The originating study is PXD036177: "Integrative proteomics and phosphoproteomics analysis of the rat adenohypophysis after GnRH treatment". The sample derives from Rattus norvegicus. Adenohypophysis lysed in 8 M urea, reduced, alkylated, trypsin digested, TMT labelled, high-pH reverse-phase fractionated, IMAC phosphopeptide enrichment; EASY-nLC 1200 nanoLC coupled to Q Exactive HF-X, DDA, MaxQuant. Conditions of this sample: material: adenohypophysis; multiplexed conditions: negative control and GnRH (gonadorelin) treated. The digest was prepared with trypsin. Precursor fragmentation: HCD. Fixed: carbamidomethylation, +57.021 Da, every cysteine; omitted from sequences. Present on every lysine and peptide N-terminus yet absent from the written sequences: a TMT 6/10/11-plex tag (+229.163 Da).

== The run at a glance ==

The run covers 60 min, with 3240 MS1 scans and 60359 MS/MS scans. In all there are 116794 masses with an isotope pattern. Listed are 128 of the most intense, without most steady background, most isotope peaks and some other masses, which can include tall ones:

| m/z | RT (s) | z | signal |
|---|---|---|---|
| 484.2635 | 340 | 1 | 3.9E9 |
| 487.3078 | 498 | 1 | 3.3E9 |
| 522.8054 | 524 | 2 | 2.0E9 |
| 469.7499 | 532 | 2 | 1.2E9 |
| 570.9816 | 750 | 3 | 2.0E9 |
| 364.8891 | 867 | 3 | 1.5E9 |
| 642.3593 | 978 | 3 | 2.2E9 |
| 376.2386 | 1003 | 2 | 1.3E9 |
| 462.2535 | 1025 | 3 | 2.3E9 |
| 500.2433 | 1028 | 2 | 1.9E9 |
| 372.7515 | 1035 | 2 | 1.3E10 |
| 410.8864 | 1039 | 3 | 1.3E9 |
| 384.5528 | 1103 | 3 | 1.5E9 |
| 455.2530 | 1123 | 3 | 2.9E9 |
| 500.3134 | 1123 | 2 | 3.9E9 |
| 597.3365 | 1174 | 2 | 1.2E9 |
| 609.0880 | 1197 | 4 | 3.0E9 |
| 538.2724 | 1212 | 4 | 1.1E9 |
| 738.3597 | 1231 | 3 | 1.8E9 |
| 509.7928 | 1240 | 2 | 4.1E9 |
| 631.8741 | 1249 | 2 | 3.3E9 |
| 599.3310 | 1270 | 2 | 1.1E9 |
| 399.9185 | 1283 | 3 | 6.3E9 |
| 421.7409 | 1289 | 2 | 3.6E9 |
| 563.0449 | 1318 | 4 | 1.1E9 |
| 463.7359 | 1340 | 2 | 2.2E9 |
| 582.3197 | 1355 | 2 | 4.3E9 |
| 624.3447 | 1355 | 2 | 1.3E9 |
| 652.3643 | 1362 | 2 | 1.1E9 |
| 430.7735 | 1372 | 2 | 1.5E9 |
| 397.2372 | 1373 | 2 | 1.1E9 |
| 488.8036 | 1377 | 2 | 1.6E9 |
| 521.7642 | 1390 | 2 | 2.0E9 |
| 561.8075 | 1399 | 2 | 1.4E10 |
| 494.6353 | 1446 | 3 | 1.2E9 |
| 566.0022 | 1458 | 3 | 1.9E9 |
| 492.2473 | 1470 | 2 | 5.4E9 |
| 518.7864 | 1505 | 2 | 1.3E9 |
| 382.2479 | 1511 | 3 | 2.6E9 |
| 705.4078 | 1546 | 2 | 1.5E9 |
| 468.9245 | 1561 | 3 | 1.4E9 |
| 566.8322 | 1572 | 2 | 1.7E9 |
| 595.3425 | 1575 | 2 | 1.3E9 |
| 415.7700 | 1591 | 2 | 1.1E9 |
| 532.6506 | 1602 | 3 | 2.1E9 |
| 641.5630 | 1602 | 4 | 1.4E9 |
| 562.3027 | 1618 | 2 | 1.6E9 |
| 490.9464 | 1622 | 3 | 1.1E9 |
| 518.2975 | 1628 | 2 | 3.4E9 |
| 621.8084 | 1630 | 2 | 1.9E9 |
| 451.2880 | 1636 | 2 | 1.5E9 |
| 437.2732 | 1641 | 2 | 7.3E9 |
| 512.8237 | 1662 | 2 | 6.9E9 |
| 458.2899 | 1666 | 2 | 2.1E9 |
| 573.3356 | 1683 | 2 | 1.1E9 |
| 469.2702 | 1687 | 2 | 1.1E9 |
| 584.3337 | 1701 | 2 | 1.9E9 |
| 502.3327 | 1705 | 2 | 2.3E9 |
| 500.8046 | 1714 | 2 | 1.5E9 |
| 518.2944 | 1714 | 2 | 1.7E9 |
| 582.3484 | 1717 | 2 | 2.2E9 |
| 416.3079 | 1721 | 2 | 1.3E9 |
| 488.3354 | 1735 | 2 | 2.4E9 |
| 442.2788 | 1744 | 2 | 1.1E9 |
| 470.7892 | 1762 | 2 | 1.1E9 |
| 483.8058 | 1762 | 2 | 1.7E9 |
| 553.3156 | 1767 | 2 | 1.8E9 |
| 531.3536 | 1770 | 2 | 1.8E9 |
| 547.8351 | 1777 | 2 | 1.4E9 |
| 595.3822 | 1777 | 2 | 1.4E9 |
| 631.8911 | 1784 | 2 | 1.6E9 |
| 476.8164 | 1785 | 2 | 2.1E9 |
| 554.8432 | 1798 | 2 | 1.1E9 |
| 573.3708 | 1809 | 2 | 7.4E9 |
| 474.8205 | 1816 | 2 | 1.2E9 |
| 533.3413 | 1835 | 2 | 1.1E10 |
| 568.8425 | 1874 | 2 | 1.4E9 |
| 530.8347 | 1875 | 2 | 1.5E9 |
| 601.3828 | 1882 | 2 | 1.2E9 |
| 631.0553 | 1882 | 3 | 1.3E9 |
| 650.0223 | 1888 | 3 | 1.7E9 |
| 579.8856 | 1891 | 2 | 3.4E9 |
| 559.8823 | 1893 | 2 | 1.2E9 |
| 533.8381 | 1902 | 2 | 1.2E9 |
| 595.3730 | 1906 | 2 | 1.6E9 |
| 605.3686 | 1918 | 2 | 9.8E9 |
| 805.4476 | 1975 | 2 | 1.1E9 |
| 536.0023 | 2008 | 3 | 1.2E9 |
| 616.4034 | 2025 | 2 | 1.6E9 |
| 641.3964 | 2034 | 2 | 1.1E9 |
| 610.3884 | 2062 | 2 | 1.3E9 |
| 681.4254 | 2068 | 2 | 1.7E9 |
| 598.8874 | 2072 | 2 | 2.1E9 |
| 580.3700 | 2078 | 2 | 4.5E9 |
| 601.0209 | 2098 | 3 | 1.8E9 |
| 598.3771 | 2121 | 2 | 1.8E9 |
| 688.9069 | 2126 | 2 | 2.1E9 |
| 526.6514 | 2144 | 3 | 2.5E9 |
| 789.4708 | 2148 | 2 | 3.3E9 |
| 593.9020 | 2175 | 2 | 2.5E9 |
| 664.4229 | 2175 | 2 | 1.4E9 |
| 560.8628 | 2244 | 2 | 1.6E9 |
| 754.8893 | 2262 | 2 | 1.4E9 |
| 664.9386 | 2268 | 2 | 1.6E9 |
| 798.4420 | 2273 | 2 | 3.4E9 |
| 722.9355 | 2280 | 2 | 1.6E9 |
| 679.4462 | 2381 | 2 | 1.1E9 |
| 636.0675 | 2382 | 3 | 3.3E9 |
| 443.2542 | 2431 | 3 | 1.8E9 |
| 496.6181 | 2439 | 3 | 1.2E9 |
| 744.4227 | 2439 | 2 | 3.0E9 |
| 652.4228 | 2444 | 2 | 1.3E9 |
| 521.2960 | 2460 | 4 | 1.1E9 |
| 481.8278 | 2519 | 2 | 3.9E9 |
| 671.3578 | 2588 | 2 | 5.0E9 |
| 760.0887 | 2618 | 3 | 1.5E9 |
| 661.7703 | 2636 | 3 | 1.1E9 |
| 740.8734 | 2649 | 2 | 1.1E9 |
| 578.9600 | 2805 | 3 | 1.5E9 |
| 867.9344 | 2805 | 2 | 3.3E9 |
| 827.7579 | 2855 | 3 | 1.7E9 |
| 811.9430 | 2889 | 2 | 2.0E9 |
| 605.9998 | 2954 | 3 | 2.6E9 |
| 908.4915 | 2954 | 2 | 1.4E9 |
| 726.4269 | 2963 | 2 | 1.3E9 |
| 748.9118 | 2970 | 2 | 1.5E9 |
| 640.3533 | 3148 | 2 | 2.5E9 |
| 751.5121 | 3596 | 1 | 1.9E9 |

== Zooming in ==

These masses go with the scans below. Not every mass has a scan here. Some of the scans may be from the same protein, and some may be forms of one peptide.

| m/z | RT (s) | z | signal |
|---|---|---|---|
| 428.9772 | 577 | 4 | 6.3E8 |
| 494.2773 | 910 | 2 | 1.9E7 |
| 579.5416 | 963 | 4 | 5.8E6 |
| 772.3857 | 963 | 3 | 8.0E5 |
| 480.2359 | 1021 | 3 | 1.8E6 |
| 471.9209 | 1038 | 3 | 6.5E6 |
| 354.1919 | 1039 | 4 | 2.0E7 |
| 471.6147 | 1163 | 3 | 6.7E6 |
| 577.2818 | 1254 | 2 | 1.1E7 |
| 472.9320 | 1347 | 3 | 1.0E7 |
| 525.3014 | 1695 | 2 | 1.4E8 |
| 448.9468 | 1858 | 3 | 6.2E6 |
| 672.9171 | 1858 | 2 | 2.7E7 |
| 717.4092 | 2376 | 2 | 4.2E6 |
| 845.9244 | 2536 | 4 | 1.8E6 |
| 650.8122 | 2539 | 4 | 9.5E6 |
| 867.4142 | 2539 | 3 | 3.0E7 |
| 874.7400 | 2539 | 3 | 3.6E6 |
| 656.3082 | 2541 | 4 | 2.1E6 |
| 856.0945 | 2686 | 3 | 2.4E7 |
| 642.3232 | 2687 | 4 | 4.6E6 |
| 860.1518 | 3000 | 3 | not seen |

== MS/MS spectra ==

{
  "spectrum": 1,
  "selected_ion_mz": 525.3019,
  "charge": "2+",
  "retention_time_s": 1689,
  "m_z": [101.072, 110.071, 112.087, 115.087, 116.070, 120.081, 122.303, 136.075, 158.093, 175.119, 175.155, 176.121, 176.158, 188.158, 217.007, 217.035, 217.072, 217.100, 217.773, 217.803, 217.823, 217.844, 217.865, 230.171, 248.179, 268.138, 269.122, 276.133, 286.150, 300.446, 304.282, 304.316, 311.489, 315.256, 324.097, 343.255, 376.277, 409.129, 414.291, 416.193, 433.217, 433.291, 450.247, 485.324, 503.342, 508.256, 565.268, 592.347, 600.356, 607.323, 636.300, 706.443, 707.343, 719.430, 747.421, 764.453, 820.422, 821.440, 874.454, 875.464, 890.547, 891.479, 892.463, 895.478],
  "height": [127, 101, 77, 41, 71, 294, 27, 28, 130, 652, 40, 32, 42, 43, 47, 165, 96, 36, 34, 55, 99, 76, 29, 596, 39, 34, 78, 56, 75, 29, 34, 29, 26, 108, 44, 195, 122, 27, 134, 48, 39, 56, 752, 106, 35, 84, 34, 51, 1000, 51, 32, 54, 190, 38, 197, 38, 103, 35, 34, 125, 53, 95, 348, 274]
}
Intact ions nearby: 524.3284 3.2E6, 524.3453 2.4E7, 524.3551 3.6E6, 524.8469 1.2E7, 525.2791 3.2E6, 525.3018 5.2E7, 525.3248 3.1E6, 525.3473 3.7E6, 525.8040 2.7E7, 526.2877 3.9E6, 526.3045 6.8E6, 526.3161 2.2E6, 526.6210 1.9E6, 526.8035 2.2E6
Fragment ions:
mz,ion
101.072,Q immonium
112.087,R-NH3 immonium
120.081,F immonium
158.093,y1-NH3
175.119,y1
176.121,y1 isotope
230.171,tag ion
276.133,internal-FQ
286.150,y2-NH3
315.256,a1
343.255,b1
414.291,b2
433.217,y3-NH3
450.247,y3
485.324,b3
565.268,y4
600.356,b4
636.300,y5
707.343,y6
719.430,a5
747.421,b5
Sequence: LAADFQR
Confidence: almost certain

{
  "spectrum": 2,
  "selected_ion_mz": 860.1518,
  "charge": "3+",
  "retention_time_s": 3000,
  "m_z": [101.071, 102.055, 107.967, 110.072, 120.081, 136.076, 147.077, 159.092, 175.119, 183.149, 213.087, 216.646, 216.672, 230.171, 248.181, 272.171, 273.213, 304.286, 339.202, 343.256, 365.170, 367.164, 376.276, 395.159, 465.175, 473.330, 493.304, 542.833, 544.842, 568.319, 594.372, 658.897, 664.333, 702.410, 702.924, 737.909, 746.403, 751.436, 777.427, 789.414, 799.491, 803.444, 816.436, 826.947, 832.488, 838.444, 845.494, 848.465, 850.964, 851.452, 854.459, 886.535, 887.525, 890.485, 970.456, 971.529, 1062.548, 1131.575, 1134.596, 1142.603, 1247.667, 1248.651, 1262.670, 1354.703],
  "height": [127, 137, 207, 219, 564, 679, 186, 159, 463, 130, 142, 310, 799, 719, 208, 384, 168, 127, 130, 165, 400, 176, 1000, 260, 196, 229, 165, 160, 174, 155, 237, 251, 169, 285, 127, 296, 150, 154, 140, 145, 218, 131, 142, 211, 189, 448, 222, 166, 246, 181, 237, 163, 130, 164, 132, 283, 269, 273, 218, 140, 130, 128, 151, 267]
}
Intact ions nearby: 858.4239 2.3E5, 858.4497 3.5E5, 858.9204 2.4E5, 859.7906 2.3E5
Fragment ions:
mz,ion
102.055,E immonium
175.119,y1
230.171,tag ion
544.842,b6++
594.372,b7++
658.897,b8++
664.333,y6
702.410,b9++
854.459,p-NH3+++
890.485,y8
1062.548,y10
1262.670,y12
Sequence: KVETATVESIGDLLSSSIDR
Confidence: highly likely

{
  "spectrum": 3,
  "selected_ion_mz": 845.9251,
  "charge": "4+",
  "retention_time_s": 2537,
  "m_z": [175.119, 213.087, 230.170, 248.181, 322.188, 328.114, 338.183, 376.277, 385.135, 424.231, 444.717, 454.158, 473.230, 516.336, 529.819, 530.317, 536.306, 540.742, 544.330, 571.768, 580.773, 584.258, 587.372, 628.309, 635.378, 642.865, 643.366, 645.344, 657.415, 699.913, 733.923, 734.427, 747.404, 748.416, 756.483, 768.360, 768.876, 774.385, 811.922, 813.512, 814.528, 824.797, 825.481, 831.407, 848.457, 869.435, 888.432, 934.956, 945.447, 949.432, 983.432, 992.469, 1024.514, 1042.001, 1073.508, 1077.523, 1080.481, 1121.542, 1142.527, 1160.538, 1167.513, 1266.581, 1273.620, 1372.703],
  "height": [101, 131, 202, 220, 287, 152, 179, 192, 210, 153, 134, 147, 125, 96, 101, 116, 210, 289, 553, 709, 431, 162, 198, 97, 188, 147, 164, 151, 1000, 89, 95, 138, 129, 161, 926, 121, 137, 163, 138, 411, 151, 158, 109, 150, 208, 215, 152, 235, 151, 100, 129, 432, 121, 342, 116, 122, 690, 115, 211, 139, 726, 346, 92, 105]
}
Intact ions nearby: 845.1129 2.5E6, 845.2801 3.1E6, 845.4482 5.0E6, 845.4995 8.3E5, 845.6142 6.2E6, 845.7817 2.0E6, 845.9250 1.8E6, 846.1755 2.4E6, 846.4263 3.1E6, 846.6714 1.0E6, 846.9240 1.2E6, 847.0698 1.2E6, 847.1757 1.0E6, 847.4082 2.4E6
Fragment ions:
mz,ion
230.170,tag ion
328.114,internal-PDD
376.277,y1
385.135,internal-GPDD
424.231,y5++
516.336,a4
536.306,y2
544.330,b4
635.378,y3
657.415,b5
747.404,y8++
756.483,b6
811.922,y9++
813.512,b7
869.435,y10++
934.956,y11++
992.469,y12++
1042.001,y13++
1077.523,y14++
Sequence: GSGIIVGPDDSAVDMDECKEPDVCK
Confidence: almost certain

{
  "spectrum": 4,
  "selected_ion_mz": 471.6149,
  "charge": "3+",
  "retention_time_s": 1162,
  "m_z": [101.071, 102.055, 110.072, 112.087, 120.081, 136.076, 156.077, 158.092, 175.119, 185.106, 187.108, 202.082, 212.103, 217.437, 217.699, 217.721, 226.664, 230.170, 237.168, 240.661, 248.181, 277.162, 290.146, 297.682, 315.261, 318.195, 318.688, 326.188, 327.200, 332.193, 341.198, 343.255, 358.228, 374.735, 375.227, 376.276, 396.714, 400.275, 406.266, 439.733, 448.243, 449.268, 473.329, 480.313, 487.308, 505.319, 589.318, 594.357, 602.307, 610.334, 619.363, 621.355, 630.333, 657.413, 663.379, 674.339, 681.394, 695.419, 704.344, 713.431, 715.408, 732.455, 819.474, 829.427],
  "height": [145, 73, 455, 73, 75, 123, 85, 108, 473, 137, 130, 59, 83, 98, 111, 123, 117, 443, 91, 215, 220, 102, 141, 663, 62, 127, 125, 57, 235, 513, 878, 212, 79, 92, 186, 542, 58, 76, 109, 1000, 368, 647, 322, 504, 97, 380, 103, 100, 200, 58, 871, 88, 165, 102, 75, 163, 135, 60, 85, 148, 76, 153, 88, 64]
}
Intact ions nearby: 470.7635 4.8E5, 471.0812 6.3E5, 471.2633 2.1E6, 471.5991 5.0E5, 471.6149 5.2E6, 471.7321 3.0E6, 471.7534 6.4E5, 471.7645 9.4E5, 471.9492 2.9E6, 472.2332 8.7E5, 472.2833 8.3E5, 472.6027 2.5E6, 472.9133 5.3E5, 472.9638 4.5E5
Fragment ions:
mz,ion
102.055,E immonium
110.072,H immonium
202.082,internal-NS
230.170,tag ion
240.661,b2++
297.682,b3++
315.261,a1
332.193,b4-H2O++
341.198,b4++
343.255,b1
376.276,y1
480.313,b2
487.308,y2-H2O
505.319,y2
594.357,b3
619.363,y3
663.379,b4-H2O
681.394,b4
819.474,y5
Sequence: LHNSLNEK
Confidence: almost certain

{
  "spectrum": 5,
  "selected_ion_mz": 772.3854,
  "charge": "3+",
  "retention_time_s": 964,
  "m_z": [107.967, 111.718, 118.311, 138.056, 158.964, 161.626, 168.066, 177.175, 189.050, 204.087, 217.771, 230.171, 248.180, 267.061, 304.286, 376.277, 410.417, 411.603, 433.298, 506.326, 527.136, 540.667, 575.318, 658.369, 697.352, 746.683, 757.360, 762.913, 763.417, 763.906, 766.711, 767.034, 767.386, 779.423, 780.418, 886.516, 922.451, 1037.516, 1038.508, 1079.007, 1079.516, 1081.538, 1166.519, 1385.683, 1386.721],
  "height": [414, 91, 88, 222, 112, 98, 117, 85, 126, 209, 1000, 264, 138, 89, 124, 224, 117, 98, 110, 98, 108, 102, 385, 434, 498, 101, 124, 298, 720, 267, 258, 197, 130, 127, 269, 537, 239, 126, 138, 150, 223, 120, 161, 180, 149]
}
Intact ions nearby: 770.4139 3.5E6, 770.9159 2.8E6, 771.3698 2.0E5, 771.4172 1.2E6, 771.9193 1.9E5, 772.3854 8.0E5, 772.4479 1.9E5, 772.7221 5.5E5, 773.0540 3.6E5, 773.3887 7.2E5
Fragment ions:
mz,ion
230.171,tag ion
376.277,y1
433.298,y2
575.318,b5++
697.352,b7++
766.711,p-NH3+++
922.451,y6
1166.519,y8
Sequence: RMCKDEDECAEGK
Confidence: highly likely

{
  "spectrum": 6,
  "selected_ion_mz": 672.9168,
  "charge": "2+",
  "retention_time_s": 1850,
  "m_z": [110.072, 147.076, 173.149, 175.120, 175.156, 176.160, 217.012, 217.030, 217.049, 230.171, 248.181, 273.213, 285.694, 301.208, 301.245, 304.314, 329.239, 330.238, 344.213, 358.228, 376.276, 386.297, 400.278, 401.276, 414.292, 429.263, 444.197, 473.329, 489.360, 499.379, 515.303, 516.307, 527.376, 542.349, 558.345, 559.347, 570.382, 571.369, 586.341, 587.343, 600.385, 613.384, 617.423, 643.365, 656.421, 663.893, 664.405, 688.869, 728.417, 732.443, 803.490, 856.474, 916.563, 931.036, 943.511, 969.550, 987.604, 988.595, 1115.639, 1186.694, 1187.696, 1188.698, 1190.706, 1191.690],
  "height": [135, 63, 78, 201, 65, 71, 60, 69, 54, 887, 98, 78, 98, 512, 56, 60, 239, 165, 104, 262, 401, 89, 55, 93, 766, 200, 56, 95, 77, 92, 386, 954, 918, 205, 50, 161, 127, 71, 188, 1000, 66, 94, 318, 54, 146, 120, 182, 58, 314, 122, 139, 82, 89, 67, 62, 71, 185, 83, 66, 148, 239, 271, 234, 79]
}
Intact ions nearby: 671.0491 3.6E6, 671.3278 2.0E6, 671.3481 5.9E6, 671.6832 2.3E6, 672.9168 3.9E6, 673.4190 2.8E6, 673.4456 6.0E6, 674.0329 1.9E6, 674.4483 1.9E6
Fragment ions:
mz,ion
230.171,tag ion
330.238,a1
358.228,b1
376.276,y1
401.276,a2
429.263,b2
489.360,y2
542.349,b3
600.385,y3-NH3
613.384,b4
617.423,y3
664.405,p-NH3++
728.417,b5
732.443,y4
803.490,y5
856.474,b6
916.563,y6
969.550,b7
987.604,y7
Sequence: QALADQLK
Confidence: almost certain

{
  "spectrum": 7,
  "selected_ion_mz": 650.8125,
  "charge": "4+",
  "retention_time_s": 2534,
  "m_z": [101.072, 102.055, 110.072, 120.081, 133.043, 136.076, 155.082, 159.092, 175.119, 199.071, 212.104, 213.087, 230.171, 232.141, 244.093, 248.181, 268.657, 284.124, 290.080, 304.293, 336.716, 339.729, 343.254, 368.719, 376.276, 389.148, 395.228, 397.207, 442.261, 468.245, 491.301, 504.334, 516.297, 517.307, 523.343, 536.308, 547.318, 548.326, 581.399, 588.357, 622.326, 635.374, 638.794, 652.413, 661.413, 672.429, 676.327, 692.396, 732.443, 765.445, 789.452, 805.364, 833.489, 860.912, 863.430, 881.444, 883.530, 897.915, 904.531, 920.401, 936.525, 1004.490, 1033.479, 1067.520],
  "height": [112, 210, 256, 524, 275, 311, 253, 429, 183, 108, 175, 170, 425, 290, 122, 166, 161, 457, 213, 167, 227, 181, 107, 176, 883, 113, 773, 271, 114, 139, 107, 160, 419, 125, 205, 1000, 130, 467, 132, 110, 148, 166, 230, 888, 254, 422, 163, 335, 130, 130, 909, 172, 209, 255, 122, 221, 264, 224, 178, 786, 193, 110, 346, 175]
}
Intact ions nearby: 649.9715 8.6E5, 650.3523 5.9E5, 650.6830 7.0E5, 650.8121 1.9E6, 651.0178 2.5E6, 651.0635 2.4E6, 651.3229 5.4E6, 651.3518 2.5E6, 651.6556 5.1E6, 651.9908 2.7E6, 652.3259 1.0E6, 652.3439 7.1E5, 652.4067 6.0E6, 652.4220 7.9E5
Fragment ions:
mz,ion
101.072,Q immonium
102.055,E immonium
120.081,F immonium
133.043,C(cam) immonium
230.171,tag ion
268.657,y2++
376.276,y1
389.148,internal-CEV
395.228,y5++
516.297,b3
536.308,y2
635.374,y3
676.327,b4
692.396,y4
789.452,y5
805.364,b5
920.401,b6
936.525,y6
1033.479,b7
Sequence: GTQCEDINECEVFPGVCK
Confidence: almost certain

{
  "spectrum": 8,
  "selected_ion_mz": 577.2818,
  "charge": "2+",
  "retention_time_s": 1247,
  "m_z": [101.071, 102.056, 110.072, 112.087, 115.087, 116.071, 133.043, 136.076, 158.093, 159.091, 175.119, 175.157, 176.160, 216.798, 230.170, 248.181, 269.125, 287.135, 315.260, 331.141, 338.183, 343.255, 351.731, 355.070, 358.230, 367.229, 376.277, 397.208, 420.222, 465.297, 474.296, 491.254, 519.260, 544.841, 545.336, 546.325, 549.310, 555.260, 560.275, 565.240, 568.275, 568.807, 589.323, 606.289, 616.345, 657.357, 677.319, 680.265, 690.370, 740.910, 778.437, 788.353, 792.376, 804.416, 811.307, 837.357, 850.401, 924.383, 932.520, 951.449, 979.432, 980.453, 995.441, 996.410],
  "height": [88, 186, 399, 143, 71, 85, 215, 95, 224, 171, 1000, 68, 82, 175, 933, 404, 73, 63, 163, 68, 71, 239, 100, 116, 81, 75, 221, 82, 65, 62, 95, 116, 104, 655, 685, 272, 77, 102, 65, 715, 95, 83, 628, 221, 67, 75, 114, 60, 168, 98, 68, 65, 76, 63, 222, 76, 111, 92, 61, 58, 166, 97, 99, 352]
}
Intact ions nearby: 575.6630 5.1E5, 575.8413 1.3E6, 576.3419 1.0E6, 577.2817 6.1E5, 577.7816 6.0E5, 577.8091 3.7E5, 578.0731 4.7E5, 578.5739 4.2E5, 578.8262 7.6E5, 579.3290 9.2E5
Fragment ions:
mz,ion
102.056,E immonium
112.087,R-NH3 immonium
133.043,C(cam) immonium
158.093,y1-NH3
175.119,y1
230.170,tag ion
287.135,y2-NH3
315.260,a1
343.255,b1
474.296,b2
565.240,y4
568.275,p-H2O++
589.323,b3
680.265,y5
690.370,b4
811.307,y6
850.401,b5
Sequence: IMDTCER
Confidence: almost certain

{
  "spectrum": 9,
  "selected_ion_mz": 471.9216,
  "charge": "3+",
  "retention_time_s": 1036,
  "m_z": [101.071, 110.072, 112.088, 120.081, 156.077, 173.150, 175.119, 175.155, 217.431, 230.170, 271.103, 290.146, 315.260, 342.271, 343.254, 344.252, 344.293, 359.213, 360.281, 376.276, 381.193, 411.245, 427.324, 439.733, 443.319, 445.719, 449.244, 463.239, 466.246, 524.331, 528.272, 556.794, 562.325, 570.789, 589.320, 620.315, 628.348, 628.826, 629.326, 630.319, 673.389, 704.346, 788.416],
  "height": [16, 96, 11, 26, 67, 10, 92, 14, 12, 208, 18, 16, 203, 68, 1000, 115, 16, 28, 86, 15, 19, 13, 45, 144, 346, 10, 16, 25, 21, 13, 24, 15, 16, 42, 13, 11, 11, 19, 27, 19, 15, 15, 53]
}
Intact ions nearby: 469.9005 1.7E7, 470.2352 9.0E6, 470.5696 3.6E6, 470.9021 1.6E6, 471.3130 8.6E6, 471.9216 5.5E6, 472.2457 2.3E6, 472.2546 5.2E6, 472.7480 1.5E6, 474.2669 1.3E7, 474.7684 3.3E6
Fragment ions:
mz,ion
110.072,H immonium
112.088,R-NH3 immonium
175.119,y1
230.170,tag ion
359.213,b1
381.193,b4++
411.245,y3
445.719,b5++
466.246,p-NH3+++
524.331,y4
528.272,y8++
570.789,b7++
620.315,b8++
628.348,b3-H2O
629.326,b3-NH3
Sequence: EMRDELHVR
Confidence: highly likely

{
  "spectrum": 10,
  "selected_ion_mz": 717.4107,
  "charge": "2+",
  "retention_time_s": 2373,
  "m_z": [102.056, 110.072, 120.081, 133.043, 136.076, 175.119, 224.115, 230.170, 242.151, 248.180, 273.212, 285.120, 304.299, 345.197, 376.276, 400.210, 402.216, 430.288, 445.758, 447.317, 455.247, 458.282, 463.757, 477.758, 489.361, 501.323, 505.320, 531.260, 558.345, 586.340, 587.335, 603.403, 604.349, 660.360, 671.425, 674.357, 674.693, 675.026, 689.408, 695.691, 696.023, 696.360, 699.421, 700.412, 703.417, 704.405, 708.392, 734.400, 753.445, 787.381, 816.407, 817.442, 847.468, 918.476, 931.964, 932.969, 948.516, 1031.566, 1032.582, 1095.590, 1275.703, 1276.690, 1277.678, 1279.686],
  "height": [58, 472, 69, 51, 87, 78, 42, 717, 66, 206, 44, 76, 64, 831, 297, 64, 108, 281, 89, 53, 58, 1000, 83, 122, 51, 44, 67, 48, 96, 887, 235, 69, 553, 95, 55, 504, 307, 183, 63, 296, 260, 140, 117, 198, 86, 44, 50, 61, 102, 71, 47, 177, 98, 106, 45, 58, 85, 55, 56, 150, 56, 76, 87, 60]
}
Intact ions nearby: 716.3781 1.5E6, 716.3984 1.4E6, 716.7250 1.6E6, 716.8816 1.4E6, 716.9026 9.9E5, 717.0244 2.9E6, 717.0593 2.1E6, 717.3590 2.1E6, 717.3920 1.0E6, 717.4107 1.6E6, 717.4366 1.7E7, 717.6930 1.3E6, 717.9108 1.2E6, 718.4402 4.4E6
Fragment ions:
mz,ion
102.056,E immonium
230.170,tag ion
345.197,b1
376.276,y1
505.320,y2
531.260,b3
708.392,p-H2O++
816.407,b5
Sequence: DADERIEK
Confidence: about even

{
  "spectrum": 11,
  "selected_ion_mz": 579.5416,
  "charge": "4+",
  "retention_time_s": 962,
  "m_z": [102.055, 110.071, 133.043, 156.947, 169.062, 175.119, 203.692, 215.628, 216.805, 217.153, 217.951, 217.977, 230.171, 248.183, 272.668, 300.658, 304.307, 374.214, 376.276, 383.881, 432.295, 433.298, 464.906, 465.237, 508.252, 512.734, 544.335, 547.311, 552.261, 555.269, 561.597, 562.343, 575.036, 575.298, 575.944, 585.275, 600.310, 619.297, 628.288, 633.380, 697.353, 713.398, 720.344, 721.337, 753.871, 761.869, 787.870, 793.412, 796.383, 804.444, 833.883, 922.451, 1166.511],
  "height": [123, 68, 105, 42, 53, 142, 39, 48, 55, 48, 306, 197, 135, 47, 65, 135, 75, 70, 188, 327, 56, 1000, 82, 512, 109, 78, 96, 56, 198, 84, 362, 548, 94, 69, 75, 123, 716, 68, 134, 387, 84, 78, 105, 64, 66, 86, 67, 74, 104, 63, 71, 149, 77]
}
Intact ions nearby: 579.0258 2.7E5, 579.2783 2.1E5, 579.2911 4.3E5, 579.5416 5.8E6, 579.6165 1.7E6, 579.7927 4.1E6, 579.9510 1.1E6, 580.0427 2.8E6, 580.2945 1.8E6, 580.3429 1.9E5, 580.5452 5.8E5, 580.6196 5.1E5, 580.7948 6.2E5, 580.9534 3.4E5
Same neutral mass as scan 5, in a different charge state and at about the same time. Shared peaks include scan 5's b7++, y1, y2, y6 and y8.
Fragment ions:
mz,ion
102.055,E immonium
133.043,C(cam) immonium
217.153,y2++
230.171,tag ion
272.668,y3-H2O++
376.276,y1
383.881,b5+++
433.298,y2
465.237,b7+++
508.252,b8+++
544.335,y3-H2O
561.597,b9+++
562.343,y3
575.036,p-H2O++++
585.275,b10+++
628.288,b11+++
633.380,y4
697.353,b7++
761.869,b8++
793.412,y5
922.451,y6
1166.511,y8
Sequence: RMCKDEDECAEGK
Confidence: almost certain

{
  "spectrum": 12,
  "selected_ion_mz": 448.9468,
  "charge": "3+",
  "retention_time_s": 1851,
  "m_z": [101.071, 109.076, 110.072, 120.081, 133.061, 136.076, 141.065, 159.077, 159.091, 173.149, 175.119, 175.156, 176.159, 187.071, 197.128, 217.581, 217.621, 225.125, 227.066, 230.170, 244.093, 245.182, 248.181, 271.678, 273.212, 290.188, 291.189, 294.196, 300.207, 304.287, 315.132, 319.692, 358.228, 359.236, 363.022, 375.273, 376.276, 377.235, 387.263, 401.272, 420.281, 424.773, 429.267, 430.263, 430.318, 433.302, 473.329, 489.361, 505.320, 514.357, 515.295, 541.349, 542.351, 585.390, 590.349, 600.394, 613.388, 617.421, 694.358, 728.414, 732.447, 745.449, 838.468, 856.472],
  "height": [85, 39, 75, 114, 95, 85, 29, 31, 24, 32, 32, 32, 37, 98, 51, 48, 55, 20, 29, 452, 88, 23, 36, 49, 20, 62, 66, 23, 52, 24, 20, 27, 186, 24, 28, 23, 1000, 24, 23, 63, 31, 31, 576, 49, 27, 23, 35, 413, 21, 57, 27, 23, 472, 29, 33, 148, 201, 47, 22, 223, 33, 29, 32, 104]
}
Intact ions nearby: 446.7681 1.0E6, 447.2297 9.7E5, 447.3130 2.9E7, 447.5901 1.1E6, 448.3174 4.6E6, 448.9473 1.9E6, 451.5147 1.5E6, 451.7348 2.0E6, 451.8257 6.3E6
The same neutral mass as scan 6, in a different charge state and at about the same time. Shared peaks include scan 6's b3, b4, b5, b6, y1, y2, y3 and y4.
Fragment ions:
mz,ion
101.071,Q immonium
159.077,internal-AD-CO
187.071,internal-AD
230.170,tag ion
244.093,internal-DQ
245.182,y2++
315.132,internal-ADQ
358.228,b1
376.276,y1
401.272,a2
429.267,b2
489.361,y2
514.357,a3
542.351,b3
585.390,a4
600.394,y3-NH3
613.388,b4
617.421,y3
728.414,b5
732.447,y4
838.468,b6-H2O
856.472,b6
Sequence: QALADQLK
Confidence: almost certain

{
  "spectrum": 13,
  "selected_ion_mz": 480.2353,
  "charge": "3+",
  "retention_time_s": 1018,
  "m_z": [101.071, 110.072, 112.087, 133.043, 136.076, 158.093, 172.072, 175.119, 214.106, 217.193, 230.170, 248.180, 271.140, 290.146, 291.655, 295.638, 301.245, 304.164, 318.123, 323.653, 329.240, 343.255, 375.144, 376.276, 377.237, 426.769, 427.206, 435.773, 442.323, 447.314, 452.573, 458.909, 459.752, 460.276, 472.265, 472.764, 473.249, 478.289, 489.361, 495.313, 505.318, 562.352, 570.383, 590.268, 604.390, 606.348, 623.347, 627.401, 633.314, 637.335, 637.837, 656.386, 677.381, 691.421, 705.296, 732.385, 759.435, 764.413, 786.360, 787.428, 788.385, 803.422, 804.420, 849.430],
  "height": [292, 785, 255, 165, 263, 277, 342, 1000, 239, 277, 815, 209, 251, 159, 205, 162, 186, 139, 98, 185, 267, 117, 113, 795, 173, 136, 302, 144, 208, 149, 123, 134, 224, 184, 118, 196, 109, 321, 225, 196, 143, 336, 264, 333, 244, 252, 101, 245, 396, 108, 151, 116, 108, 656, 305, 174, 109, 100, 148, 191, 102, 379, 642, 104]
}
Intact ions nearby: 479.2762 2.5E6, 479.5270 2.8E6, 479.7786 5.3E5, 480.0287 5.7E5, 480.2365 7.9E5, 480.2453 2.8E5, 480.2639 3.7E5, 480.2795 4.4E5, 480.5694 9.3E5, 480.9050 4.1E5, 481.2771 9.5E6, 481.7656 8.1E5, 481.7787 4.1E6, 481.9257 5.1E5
Fragment ions:
mz,ion
101.071,Q immonium
110.072,H immonium
112.087,R-NH3 immonium
136.076,Y immonium
158.093,y1-NH3
175.119,y1
214.106,y3++
230.170,tag ion
290.146,y2
295.638,y4++
377.237,b1
427.206,y3
460.276,b2-H2O
478.289,b2
590.268,y4
606.348,b3
705.296,y5
849.430,b5
Sequence: FTQQN(deam)YHDR
Confidence: almost certain

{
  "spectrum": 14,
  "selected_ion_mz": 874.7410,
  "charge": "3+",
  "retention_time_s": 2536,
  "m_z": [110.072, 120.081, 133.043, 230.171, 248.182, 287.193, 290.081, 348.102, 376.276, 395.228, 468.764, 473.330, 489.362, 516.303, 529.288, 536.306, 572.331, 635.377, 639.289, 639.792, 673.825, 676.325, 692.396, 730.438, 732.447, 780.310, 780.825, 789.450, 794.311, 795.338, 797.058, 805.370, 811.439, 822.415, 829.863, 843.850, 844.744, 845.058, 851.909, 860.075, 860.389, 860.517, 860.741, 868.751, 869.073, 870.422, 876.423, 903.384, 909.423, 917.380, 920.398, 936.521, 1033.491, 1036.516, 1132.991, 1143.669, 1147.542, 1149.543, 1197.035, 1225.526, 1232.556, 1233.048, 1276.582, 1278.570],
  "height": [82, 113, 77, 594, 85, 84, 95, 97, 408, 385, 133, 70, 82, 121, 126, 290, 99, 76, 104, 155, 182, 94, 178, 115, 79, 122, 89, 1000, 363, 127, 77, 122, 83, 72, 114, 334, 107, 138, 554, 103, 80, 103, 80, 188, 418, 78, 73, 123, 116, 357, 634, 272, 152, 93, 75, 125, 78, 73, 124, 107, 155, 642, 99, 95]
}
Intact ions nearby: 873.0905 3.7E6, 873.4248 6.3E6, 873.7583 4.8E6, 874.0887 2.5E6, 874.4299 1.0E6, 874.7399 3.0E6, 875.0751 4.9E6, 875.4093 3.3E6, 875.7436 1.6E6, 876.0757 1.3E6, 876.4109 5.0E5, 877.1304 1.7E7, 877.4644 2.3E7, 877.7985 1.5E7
Relative to scan 7, this peptide measures about 21.98 Da heavier. Shared peaks include that scan's b7, y1, y2, y3, y4, y5, y5++ and y6.
Fragment ions:
mz,ion
120.081,F immonium
133.043,C(cam) immonium
230.171,tag ion
287.193,b1
290.081,internal-CE
376.276,y1
395.228,y5++
468.764,y6++
516.303,b3
536.306,y2
635.377,y3
673.825,y9++
676.325,b4
692.396,y4
789.450,y5
805.370,b5
851.909,y12++
869.073,p-NH3+++
903.384,b6-NH3
909.423,y13++
920.398,b6
936.521,y6
1033.491,b7
1147.542,b8
1276.582,b9
Sequence: GTQCEDINECEVFPGVCK and a sodium ion in place of a proton (+21.982 Da), position not fixed by the fragments
Confidence: highly likely

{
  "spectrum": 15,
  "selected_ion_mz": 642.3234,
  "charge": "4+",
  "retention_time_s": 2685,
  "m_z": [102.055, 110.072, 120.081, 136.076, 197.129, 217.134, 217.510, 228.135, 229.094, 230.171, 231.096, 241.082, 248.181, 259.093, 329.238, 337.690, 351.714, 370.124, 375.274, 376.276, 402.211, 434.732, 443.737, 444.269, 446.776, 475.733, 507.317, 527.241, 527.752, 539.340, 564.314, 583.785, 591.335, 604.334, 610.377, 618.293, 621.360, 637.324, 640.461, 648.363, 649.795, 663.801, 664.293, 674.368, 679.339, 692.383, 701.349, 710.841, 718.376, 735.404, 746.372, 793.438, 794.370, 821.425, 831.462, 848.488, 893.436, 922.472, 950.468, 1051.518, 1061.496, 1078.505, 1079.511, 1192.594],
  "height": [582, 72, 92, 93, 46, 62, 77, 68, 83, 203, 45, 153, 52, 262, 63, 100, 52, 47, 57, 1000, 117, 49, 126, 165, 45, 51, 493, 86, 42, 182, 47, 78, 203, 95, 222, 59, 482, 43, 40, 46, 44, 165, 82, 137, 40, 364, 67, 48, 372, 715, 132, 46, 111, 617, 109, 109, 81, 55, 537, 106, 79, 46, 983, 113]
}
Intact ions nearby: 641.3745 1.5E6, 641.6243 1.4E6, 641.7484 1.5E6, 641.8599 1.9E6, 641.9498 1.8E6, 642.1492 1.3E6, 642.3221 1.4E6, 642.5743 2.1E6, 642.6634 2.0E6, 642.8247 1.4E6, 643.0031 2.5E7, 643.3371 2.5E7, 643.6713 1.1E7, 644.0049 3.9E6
Fragment ions:
mz,ion
102.055,E immonium
110.072,H immonium
120.081,F immonium
136.076,Y immonium
230.171,tag ion
376.276,y1
527.241,b7++
539.340,y2
583.785,b8++
610.377,y3
663.801,b9++
Sequence: GWGPHCEICPFEGTVAYK
Confidence: highly likely

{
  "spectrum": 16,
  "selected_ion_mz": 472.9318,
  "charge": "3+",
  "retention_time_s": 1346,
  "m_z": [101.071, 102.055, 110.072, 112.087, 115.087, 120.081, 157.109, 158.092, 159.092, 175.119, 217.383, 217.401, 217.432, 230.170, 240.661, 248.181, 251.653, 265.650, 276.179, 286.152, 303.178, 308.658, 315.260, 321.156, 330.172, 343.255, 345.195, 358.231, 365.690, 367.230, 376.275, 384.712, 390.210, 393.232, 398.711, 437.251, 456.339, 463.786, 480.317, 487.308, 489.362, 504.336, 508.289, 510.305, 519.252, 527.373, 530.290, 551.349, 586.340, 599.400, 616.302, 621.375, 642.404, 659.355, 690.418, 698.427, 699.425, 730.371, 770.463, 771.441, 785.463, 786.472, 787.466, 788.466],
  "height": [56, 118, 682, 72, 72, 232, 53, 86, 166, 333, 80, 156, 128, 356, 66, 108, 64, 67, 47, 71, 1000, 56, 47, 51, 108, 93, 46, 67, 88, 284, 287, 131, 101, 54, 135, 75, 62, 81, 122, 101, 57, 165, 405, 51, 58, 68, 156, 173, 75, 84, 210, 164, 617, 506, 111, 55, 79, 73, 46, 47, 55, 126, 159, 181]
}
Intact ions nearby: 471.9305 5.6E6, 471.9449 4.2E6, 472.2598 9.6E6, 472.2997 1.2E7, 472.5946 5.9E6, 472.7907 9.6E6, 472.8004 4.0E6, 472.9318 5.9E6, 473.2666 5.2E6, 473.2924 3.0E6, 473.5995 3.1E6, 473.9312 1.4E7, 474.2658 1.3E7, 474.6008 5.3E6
Fragment ions:
mz,ion
101.071,Q immonium
110.072,H immonium
112.087,R-NH3 immonium
157.109,y1-H2O
158.092,y1-NH3
175.119,y1
230.170,tag ion
321.156,y2-NH3
358.231,b1
398.711,b5++
437.251,y3
508.289,y4
530.290,y9++
621.375,y5
659.355,b4
Sequence: QVSDHIAVYR
Confidence: almost certain

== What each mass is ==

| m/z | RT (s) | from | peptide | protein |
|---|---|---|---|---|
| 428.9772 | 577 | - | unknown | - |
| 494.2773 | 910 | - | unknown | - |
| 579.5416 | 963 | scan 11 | RMCKDEDECAEGK | Fbn1 |
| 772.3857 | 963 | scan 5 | RMCKDEDECAEGK | Fbn1 |
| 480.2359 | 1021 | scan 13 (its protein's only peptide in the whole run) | FTQQN(deam)YHDR | Gtpbp4 (rests on one peptide) |
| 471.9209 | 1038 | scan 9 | EMRDELHVR | Ufl1 |
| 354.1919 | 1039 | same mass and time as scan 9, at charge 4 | EMRDELHVR | Ufl1 |
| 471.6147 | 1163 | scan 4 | LHNSLNEK | Ufl1 |
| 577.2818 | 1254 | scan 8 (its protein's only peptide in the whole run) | IMDTCER | Dnaja3 (rests on one peptide) |
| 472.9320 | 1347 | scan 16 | QVSDHIAVYR | Selenop |
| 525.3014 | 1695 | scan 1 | LAADFQR | Ufl1 |
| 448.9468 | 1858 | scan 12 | QALADQLK | Ufl1 |
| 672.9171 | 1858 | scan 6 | QALADQLK | Ufl1 |
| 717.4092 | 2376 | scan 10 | DADERIEK (uncertain) | - |
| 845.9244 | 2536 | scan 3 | GSGIIVGPDDSAVDMDECKEPDVCK | Fbn1 |
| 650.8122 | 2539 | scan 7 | GTQCEDINECEVFPGVCK | Fbn1 |
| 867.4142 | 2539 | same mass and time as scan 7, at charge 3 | GTQCEDINECEVFPGVCK | Fbn1 |
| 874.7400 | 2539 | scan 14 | GTQCEDINECEVFPGVCK with a sodium ion in place of a proton (+21.982 Da); the site is not settled | Fbn1 |
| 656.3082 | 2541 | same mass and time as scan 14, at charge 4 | GTQCEDINECEVFPGVCK + a sodium ion in place of a proton (+21.982 Da) (site open) | Fbn1 |
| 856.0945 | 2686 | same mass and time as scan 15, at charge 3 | GWGPHCEICPFEGTVAYK | Fbn1 |
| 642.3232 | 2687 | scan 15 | GWGPHCEICPFEGTVAYK | Fbn1 |
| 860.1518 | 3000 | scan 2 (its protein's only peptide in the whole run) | KVETATVESIGDLLSSSIDR | Ikbip (or a close relative) (rests on one peptide) |

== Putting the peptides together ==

- Scans 1, 4, 6, 9 and 12: 4 peptides of E3 UFM1-protein ligase 1 (Ufl1, B2GV24). These scans cover residues 11-17, 65-73, 625-632 and 669-676 of its 793 residues.
- Scans 3, 5, 7, 11, 14 and 15: 4 peptides of Fibrillin-1 (Fbn1, A6HPX0). These scans cover residues 906-923, 2115-2139, 2244-2256 and 2371-2388 of its 2872 residues.